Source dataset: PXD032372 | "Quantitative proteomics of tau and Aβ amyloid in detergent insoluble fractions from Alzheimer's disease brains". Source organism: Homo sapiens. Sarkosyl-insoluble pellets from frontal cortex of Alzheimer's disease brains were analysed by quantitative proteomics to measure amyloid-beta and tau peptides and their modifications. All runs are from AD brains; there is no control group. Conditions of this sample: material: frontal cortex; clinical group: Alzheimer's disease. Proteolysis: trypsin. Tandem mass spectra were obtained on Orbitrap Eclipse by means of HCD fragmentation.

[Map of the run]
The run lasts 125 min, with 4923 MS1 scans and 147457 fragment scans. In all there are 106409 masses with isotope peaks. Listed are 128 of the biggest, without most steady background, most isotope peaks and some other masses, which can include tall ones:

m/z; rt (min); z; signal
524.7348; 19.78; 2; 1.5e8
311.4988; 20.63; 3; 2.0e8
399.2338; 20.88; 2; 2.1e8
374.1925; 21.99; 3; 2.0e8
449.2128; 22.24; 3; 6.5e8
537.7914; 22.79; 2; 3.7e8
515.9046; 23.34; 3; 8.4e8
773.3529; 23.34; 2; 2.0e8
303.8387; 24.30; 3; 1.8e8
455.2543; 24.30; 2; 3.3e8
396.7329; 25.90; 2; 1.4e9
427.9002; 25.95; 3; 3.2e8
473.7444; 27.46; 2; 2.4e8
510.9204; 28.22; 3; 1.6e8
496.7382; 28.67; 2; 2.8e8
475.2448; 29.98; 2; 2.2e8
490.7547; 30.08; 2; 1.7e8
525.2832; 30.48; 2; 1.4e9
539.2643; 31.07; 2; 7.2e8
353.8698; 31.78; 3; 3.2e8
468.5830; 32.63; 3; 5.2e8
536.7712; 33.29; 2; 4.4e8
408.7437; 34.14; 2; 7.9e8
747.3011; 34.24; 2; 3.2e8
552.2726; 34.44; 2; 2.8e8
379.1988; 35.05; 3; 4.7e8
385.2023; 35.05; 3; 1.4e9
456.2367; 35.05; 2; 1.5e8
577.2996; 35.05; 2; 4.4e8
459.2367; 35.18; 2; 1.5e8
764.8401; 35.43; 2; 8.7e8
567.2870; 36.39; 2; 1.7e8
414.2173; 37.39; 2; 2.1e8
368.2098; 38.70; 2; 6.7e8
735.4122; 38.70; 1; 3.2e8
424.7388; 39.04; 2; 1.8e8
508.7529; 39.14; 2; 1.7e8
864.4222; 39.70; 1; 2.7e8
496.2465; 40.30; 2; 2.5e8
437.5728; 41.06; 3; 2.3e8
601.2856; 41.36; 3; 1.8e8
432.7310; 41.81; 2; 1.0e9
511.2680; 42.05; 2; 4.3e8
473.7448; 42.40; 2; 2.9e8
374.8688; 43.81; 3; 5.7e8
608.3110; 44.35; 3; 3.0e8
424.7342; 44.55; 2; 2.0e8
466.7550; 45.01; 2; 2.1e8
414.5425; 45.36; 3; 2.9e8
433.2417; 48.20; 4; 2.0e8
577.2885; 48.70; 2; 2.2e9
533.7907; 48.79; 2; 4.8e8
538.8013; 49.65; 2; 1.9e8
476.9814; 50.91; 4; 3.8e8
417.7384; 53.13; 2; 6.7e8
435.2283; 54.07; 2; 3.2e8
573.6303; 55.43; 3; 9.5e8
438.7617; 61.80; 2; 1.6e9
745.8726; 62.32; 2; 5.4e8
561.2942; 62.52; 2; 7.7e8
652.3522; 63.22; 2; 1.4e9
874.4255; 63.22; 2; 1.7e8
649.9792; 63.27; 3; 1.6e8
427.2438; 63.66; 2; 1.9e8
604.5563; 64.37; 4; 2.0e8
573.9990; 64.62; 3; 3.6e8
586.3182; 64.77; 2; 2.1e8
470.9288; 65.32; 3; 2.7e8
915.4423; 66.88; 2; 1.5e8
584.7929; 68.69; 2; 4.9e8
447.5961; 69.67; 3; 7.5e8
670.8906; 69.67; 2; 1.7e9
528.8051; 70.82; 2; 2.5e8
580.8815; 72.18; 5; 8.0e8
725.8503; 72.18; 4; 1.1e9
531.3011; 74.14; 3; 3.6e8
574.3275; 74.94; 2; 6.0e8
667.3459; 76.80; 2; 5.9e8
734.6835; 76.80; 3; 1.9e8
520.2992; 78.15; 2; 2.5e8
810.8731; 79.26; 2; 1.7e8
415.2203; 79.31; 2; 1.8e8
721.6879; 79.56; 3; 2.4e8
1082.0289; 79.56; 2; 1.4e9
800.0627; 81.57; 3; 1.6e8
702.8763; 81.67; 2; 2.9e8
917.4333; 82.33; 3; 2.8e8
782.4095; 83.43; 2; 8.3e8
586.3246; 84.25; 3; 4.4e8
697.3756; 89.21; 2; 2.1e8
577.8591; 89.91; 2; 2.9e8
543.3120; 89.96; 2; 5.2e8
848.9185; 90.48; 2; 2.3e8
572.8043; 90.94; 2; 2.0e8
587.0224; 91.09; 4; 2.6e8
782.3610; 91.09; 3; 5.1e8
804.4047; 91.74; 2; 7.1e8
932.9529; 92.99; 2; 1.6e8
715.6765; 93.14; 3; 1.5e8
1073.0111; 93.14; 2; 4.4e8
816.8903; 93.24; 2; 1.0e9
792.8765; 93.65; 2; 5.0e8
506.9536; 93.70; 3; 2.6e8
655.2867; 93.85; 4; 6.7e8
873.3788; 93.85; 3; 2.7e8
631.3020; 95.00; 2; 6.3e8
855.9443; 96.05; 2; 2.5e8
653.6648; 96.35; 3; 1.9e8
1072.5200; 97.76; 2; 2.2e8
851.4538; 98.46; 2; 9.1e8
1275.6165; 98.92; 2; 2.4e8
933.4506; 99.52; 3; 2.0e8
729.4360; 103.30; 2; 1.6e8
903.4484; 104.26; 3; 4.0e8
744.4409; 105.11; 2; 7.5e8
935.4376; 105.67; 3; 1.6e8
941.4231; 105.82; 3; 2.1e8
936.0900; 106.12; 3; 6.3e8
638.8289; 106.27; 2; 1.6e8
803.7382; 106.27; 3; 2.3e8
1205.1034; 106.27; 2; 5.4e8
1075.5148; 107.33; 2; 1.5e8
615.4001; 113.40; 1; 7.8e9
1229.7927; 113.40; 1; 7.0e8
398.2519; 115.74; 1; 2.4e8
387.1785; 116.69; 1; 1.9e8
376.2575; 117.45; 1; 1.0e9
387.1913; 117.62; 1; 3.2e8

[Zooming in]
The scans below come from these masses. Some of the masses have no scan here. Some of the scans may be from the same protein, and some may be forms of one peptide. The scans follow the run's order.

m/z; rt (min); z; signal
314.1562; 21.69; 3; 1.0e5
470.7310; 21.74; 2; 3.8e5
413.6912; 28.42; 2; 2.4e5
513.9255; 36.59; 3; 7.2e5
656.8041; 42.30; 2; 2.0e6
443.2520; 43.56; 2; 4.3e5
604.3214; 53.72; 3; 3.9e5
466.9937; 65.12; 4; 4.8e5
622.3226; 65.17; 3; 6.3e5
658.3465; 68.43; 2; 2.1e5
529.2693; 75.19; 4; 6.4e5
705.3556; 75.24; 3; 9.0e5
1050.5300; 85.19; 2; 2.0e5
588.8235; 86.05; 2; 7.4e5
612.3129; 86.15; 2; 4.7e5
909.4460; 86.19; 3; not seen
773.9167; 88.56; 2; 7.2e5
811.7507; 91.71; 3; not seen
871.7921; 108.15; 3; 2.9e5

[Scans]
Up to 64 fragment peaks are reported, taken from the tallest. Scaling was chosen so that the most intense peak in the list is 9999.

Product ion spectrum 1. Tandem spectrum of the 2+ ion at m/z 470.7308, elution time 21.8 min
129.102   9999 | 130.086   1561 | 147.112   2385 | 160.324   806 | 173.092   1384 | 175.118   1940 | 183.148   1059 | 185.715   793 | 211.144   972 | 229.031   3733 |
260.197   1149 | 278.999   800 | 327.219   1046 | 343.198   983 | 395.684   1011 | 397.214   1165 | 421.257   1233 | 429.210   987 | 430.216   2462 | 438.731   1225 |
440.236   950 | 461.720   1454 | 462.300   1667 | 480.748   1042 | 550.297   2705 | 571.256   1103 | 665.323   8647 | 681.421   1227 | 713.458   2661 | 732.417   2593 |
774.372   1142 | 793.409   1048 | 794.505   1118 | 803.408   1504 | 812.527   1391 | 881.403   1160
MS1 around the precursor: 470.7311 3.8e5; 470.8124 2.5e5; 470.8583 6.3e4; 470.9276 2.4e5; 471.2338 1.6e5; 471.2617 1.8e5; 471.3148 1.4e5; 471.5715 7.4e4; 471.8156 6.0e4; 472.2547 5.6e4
Explained peaks: 665.323 y(5), 550.297 y(4), 175.118 y(1), 461.720 precursor-H2O++, 421.257 y(3), 438.731 precursor-CH4SO++, 397.214 y(6)++
Proposed sequence: M[+15.9949]KDEVFR
Assignment confidence: 0.99

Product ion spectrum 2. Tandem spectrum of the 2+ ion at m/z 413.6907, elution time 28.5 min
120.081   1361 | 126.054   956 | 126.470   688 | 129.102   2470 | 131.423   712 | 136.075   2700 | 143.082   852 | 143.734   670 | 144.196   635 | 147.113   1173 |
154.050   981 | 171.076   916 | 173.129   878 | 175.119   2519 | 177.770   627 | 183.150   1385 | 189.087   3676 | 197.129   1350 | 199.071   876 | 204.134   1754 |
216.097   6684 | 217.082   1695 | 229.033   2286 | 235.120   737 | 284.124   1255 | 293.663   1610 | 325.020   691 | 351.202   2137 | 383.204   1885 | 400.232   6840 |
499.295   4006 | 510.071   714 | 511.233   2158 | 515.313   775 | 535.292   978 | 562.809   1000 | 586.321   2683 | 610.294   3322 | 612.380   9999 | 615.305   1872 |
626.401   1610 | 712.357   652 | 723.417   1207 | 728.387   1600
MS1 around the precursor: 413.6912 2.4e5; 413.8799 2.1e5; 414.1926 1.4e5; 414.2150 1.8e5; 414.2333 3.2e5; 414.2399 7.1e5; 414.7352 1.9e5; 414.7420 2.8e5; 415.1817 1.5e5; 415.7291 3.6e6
Explained peaks: 189.087 a(2), 129.102 y(1)-H2O, 511.233 y(4), 351.202 y(3), 204.134 y(2), 217.082 b(2), 120.081 imm(F), 147.113 y(1), 199.071 b(2)-H2O
Proposed sequence: SEVC[+57.0215]FGK
Assignment confidence: 0.99

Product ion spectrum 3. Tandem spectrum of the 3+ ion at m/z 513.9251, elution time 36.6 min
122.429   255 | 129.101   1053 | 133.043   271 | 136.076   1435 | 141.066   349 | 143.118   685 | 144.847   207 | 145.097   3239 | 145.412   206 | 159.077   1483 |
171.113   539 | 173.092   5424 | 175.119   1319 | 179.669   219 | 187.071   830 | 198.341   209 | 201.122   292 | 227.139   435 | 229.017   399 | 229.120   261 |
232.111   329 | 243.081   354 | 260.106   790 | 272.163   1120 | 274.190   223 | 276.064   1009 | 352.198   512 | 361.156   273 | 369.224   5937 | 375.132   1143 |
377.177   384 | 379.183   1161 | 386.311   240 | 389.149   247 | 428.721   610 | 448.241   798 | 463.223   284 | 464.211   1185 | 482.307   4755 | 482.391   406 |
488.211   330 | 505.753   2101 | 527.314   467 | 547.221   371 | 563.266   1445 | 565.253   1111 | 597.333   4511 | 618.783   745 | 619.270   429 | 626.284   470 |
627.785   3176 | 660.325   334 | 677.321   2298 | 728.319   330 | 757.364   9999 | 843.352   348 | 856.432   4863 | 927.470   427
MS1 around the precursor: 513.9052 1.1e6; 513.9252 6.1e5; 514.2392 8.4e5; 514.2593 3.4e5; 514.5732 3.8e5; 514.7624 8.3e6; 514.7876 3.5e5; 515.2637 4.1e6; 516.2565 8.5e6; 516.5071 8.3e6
Explained peaks: 136.076 imm(Y), 175.119 y(1), 464.211 y(4), 565.253 y(5), 527.314 b(5), 377.177 y(3), 843.352 y(7), 728.319 y(6)
Proposed sequence: VKEVAVADYTSSDR
Assignment confidence: 0.90
Likely also present: TAVC[+57.0215]DIPPR (2+), giving 173.092 b(2), 369.224 y(3), 482.307 y(4), 597.333 y(5), 757.364 y(6), 856.432 y(7), 927.470 y(8)

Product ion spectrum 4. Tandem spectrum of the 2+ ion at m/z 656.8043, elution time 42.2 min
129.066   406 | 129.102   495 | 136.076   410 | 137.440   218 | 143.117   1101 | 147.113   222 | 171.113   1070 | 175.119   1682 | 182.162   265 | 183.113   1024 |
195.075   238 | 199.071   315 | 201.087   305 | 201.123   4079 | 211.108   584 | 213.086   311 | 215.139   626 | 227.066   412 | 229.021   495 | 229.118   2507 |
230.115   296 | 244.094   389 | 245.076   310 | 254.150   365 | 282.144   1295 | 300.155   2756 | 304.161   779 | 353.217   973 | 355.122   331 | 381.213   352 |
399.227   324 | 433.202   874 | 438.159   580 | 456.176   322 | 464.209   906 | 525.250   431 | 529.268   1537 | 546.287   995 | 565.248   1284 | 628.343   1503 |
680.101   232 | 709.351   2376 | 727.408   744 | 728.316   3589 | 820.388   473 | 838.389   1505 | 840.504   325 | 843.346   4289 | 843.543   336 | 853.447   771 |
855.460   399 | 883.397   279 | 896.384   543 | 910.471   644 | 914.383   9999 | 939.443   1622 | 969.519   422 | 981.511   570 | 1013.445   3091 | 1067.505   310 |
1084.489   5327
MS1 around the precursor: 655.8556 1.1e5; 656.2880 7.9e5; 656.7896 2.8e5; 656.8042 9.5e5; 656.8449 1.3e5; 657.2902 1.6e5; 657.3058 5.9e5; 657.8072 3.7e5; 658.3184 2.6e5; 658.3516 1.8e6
Relative to scan 3, the neutral mass is about 227.16 Da lighter. Recurring here: that scan's y(1), y(4), y(5), y(6) and y(7). Shifted by that mass: that scan's b(5) to 300.155 (b(3) here).
Explained peaks: 914.383 y(8), 1084.489 y(10), 843.346 y(7), 201.123 a(2), 728.316 y(6), 1013.445 y(9), 300.155 b(3), 229.118 b(2), 175.119 y(1), 282.144 b(3)-H2O, 565.248 y(5), 143.117 VA-CO internal, 171.113 VA internal, 464.209 y(4), 211.108 b(2)-H2O, 136.076 imm(Y), 381.213 b(4)-H2O, 399.227 b(4)
Proposed sequence: EVAVADYTSSDR
Assignment confidence: 0.99
Likely also present: EDQTEYLEER (2+), giving 245.076 b(2), 304.161 y(2), 433.202 y(3), 546.287 y(4), 709.351 y(5), 838.389 y(6), 939.443 y(7)

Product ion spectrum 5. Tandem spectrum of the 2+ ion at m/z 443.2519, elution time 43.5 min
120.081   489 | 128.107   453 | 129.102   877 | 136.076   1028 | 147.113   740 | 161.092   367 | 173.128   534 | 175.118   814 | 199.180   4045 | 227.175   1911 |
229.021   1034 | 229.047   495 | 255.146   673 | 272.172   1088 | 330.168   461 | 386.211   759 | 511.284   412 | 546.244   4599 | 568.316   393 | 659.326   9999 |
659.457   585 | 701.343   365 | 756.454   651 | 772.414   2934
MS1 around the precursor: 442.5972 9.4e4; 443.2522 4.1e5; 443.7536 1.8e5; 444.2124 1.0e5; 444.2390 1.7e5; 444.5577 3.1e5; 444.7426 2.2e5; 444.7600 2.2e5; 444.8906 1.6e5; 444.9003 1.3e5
Explained peaks: 659.326 y(5), 546.244 y(4), 199.180 a(2), 772.414 y(6), 227.175 b(2), 272.172 y(2), 175.118 y(1), 386.211 y(3), 255.146 y(2)-NH3, 330.168 y(5)++
Proposed sequence: LLLC[+57.0215]NPR
Assignment confidence: 0.99

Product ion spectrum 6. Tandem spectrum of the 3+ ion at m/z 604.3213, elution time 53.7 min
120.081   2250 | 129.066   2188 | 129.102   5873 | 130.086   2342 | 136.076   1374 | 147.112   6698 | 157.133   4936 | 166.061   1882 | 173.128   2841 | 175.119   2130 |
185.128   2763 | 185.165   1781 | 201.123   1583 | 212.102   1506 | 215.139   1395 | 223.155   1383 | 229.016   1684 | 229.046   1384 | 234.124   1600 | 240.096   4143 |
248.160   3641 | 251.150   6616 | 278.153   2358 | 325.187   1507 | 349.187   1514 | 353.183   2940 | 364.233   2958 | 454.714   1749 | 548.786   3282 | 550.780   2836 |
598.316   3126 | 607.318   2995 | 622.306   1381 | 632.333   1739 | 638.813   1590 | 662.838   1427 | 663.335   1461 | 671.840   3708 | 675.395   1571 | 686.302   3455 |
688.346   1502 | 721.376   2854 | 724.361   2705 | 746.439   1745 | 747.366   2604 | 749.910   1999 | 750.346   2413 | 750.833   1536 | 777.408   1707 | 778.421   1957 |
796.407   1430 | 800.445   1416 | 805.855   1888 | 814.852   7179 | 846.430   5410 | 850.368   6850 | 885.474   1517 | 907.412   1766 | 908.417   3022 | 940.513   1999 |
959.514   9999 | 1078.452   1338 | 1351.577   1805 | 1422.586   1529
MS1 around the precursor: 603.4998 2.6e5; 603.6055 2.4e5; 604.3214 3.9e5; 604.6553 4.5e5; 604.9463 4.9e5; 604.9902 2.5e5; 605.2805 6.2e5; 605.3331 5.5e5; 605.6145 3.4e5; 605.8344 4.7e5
Explained peaks: 147.112 y(1), 129.102 y(1)-H2O, 240.096 b(2)-NH3, 671.840 y(13)++, 248.160 y(2), 598.316 b(5), 607.318 y(12)++, 353.183 b(3)-NH3, 721.376 y(14)++, 550.780 y(11)++, 130.086 y(1)-NH3, 940.513 y(10), 746.439 y(8), 638.813 b(12)-H2O++, 201.123 y(4)-NH3++, 675.395 y(7), 688.346 b(13)-H2O++, 663.335 y(13)-NH3++, 662.838 y(13)-H2O++
Proposed sequence: QQLVELC[+57.0215]GHASAVAVTK
Assignment confidence: 0.99

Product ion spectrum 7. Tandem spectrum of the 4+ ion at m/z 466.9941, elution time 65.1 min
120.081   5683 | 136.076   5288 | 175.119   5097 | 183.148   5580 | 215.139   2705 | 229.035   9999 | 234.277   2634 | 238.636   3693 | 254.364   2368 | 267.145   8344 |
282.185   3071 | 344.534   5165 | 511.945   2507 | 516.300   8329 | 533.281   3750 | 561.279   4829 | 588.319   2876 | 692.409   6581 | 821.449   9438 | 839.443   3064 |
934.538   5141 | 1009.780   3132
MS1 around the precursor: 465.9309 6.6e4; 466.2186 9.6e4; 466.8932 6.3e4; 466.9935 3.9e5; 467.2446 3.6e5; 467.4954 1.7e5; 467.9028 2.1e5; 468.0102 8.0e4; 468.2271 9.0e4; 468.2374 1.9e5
Explained peaks: 821.449 y(6), 516.300 y(8)++, 692.409 y(5), 120.081 imm(F), 136.076 imm(Y), 344.534 y(8)+++, 934.538 y(7), 175.119 y(1), 561.279 b(5), 533.281 a(5), 282.185 y(4)++, 588.319 y(10)++
Proposed sequence: GSRPYESGPLEEFLKR
Assignment confidence: 0.99

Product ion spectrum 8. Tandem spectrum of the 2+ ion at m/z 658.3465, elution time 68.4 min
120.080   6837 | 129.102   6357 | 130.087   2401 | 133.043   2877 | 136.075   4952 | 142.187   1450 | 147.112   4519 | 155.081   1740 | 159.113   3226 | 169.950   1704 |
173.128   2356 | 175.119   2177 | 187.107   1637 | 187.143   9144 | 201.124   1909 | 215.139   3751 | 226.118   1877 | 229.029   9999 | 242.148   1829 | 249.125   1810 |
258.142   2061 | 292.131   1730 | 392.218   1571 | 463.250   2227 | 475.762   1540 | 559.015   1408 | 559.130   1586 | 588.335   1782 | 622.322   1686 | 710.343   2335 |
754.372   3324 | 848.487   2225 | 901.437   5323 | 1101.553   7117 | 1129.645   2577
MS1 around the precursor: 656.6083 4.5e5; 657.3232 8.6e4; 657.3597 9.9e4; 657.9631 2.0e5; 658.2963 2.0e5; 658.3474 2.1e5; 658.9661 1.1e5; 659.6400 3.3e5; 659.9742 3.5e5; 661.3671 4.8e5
Explained peaks: 187.143 a(2), 1101.553 y(10), 120.080 imm(F), 129.102 y(1)-H2O, 901.437 y(8), 136.075 imm(Y), 147.112 y(1), 215.139 b(2), 754.372 y(7), 130.087 y(1)-NH3, 173.128 LS-CO internal, 463.250 y(5), 201.124 LS internal, 292.131 YQ internal
Proposed sequence: TLSIFYQAGTSK
Assignment confidence: 0.99

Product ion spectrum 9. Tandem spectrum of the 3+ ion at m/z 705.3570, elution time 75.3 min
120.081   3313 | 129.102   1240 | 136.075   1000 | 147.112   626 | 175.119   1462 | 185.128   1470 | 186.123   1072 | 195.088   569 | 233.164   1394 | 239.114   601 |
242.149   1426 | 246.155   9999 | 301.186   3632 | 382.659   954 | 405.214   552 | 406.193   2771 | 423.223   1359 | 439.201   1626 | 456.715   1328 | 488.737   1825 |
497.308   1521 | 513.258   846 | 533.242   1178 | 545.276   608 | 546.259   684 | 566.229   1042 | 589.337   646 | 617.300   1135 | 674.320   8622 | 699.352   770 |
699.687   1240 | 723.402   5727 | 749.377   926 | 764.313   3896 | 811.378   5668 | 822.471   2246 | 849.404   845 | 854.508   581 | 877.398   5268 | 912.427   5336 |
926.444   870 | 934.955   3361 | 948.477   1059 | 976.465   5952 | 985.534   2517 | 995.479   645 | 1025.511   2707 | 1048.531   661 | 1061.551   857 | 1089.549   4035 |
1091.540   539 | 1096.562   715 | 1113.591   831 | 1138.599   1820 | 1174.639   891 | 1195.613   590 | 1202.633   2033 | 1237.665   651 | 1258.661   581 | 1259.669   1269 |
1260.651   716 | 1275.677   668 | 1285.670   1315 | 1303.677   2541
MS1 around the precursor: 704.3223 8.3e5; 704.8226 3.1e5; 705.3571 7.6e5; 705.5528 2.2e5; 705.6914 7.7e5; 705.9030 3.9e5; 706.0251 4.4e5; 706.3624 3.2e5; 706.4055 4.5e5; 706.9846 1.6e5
Explained peaks: 246.155 y(2), 674.320 y(7), 976.465 b(8), 811.378 y(8), 912.427 y(9), 877.398 b(7), 1089.549 b(9), 764.313 b(6), 934.955 b(17)++, 120.081 imm(F), 406.193 y(8)++, 1025.511 y(10), 1303.677 b(11), 1202.633 b(10), 488.737 b(8)++, 1138.599 y(11), 439.201 b(7)++, 175.119 y(1), 456.715 y(9)++, 1285.670 b(11)-H2O, 699.687 precursor-H2O+++ iso1, 533.242 b(4), 617.300 y(6), 382.659 b(6)++, 749.377 b(13)++, 1174.639 a(10), 926.444 b(17)-NH3++, 1061.551 a(9), 513.258 y(10)++, 849.404 a(7), 699.352 precursor-H2O+++, 546.259 y(5), 1275.677 a(11), 1237.665 y(12), 545.276 b(9)++, 239.114 TH internal, 195.088 HG internal
Proposed sequence: NRFDC[+57.0215]AIVLLTHGANADAR
Assignment confidence: 0.99
Likely also present: LALQYVPEPVPGK (2+), giving 147.112 y(1), 185.128 b(2), 301.186 y(3), 497.308 y(5), 589.337 b(5), 723.402 y(7), 822.471 y(8), 985.534 y(9), 1113.591 y(10)

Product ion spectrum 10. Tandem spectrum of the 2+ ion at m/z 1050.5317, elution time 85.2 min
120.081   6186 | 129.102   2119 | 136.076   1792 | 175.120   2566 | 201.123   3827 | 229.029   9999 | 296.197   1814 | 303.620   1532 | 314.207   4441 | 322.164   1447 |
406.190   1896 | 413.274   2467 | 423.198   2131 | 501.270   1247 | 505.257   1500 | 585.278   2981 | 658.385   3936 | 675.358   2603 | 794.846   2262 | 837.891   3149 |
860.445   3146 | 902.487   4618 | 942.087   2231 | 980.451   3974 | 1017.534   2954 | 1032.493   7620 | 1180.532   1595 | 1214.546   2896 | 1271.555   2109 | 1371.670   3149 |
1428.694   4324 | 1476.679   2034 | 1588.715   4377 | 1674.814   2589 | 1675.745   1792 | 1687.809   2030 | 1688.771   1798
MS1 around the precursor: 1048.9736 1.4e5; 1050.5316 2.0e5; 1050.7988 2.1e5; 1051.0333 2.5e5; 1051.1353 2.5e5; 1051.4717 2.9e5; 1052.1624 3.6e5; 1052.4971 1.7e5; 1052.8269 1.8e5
Explained peaks: 902.487 y(9), 314.207 b(3), 1588.715 y(15), 1428.694 y(14), 201.123 b(2), 1371.670 y(13), 1017.534 y(10), 675.358 y(6), 175.120 y(1), 413.274 b(4), 1687.809 y(16), 406.190 y(3), 296.197 b(3)-H2O, 505.257 y(4)
Proposed sequence: TVLVVC[+57.0215]GPEQN[+0.9840]GAVGLVC[+57.0215]AR
Assignment confidence: 0.95

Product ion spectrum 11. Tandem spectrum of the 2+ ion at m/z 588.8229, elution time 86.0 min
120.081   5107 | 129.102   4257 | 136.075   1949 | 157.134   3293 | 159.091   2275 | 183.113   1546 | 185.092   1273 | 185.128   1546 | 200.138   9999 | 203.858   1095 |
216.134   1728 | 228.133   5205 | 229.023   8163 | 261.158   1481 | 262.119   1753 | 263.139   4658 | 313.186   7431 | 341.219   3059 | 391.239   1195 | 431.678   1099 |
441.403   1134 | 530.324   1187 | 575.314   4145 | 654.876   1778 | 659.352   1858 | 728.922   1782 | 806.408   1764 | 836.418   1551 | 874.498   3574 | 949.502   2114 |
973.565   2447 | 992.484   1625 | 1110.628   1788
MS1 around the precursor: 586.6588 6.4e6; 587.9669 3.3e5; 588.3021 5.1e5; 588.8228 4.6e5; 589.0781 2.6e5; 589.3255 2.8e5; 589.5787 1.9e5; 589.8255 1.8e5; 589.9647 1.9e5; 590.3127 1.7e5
Explained peaks: 200.138 a(2), 313.186 PSK internal, 228.133 b(2), 120.081 imm(F), 263.139 y(2), 575.314 y(5), 341.219 b(3), 949.502 y(8), 836.418 y(7), 391.239 y(3)
Proposed sequence: NLLFNPSKPF
Assignment confidence: 0.99

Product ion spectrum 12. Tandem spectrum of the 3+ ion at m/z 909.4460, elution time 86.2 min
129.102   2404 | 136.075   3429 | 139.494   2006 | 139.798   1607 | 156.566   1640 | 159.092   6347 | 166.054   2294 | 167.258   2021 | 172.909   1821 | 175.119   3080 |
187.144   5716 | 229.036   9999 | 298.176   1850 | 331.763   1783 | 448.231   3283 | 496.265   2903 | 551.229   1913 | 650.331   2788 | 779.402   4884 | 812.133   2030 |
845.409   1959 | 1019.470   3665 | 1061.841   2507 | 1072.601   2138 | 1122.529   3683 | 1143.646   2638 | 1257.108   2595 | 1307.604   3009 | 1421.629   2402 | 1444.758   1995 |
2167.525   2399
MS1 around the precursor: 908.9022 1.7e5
Explained peaks: nothing assigned
Proposed sequence: not identified

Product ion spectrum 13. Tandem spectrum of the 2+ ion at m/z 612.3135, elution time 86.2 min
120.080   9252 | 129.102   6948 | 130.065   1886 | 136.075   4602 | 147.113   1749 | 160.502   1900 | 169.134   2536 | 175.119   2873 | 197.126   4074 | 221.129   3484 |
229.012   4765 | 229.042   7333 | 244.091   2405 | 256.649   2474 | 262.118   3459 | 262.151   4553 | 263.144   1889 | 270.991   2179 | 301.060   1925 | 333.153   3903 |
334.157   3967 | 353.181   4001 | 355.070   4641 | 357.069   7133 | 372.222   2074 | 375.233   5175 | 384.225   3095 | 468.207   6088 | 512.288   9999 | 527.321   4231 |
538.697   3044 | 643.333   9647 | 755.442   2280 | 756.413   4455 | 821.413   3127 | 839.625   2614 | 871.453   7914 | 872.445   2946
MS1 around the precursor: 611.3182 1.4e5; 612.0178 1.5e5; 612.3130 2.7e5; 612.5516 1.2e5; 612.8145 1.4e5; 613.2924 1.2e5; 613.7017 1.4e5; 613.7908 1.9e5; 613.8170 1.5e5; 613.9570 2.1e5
Explained peaks: 512.288 y(4), 643.333 y(5), 871.453 y(7), 468.207 b(4), 375.233 y(3), 262.151 y(2), 756.413 y(6), 197.126 a(2), 353.181 b(3), 175.119 y(1)
Proposed sequence: [-17.0265]-QLQDLMHISR
Assignment confidence: 0.99

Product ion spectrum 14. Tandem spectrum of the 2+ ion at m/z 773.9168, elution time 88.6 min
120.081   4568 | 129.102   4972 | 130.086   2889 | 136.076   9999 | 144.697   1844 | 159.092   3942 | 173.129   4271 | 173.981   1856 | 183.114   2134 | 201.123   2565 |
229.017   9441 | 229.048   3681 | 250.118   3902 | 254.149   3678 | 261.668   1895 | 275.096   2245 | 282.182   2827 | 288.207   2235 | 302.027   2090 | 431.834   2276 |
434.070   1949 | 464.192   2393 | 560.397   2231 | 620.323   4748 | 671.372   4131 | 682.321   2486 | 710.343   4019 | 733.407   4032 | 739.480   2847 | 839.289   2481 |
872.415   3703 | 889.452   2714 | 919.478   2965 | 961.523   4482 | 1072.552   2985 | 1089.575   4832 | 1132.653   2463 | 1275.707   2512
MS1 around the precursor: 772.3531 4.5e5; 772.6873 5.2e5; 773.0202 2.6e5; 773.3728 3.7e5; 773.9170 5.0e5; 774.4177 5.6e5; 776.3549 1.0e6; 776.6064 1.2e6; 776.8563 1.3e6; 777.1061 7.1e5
Explained peaks: 129.102 y(1)-H2O, 1089.575 y(10), 620.323 y(6), 961.523 y(9), 173.129 a(2), 733.407 y(7), 254.149 b(3)-H2O, 1072.552 y(10)-NH3, 130.086 y(1)-NH3, 201.123 b(2), 183.114 b(2)-H2O
Proposed sequence: LSASVQDILGSVTEK
Assignment confidence: 0.90

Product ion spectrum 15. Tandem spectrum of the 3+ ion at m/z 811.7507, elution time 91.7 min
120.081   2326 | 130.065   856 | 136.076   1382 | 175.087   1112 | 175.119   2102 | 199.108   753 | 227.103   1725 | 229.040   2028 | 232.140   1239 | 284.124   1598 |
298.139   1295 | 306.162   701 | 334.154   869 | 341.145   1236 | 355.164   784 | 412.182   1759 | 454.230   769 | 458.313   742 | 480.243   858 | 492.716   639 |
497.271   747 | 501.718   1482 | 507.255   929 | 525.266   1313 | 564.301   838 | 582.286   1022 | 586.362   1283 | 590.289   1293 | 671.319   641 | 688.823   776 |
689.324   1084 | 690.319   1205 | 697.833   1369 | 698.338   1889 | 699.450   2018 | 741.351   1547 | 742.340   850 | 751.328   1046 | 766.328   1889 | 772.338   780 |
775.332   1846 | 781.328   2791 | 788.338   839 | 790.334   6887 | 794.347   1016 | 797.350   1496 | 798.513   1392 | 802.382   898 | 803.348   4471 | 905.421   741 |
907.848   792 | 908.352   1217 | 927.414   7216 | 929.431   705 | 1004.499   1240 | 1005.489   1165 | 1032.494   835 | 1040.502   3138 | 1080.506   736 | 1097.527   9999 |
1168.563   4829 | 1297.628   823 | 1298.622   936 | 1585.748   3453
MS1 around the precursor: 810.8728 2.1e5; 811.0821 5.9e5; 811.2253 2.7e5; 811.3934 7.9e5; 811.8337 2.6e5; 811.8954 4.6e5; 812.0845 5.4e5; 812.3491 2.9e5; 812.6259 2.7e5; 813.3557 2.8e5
Explained peaks: 120.081 imm(F), 175.119 y(1), 699.450 y(6), 798.513 y(7), 136.076 imm(Y), 586.362 y(5), 1004.499 b(9), 232.140 y(2), 458.313 y(4), 905.421 b(8), 671.319 b(6)
Proposed sequence: GETVFHYAVQGDNSQVLQLLGR at M+2
Assignment confidence: 0.90

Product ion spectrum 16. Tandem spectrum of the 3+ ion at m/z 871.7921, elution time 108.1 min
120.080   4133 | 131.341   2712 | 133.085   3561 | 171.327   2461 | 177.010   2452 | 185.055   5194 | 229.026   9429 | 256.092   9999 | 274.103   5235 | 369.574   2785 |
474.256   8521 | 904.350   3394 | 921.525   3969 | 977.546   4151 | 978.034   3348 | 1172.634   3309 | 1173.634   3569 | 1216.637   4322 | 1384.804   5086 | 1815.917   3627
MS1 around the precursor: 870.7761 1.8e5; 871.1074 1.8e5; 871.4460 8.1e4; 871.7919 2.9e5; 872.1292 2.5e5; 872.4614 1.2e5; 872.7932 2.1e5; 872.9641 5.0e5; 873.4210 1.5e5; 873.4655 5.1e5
Explained peaks: 256.092 b(3)-H2O, 474.256 y(4), 274.103 b(3), 185.055 b(2)-H2O, 1384.804 y(12), 977.546 y(17)++, 120.080 imm(F), 1173.634 y(10) iso1, 1172.634 y(10)
Proposed sequence: DSAASDILLDDIVLTHSLFLPTEK
Assignment confidence: 0.60

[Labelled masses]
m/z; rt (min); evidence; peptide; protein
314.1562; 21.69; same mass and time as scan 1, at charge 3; M[+15.9949]KDEVFR; PLA2G6
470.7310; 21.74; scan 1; M[+15.9949]KDEVFR; PLA2G6
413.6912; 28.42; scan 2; SEVC[+57.0215]FGK; GNL3
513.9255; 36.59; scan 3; VKEVAVADYTSSDR; PLA2G6
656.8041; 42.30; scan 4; EVAVADYTSSDR; PLA2G6
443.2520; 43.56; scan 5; LLLC[+57.0215]NPR; NF1
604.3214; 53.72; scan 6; QQLVELC[+57.0215]GHASAVAVTK; YJEFN3
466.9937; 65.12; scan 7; GSRPYESGPLEEFLKR; PLA2G6
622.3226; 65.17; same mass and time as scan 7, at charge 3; GSRPYESGPLEEFLKR; PLA2G6
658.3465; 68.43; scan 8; TLSIFYQAGTSK; NF1
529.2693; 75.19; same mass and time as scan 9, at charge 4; NRFDC[+57.0215]AIVLLTHGANADAR; PLA2G6
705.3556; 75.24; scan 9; NRFDC[+57.0215]AIVLLTHGANADAR; PLA2G6
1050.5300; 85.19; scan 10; TVLVVC[+57.0215]GPEQN[+0.9840]GAVGLVC[+57.0215]AR; YJEFN3
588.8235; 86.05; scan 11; NLLFNPSKPF; NF1
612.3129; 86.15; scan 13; [-17.0265]-QLQDLMHISR; a variant or close relative of PLA2G6
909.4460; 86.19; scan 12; unknown; -
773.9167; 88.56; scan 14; LSASVQDILGSVTEK; RAPGEFL1
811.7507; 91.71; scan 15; GETVFHYAVQGDNSQVLQLLGR at M+2; PLA2G6
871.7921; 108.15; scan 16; DSAASDILLDDIVLTHSLFLPTEK (uncertain); RAPGEFL1, if the peptide is right

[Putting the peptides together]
- Scans 1, 3, 4, 7, 9, 13 and 15: 7 peptides of 85/88 kDa calcium-independent phospholipase A2 (PLA2G6, O60733) or of its close relatives.
- Scans 5, 8 and 11: 3 peptides of Neurofibromin (NF1, P21359). These scans cover residues 355-364, 506-512 and 1589-1600 of its 2839 residues.
- Scans 6 and 10: 2 peptides of YjeF N-terminal domain-containing protein 3 (YJEFN3, A6XGL0). These scans cover residues 90-106 and 119-138 of its 299 residues.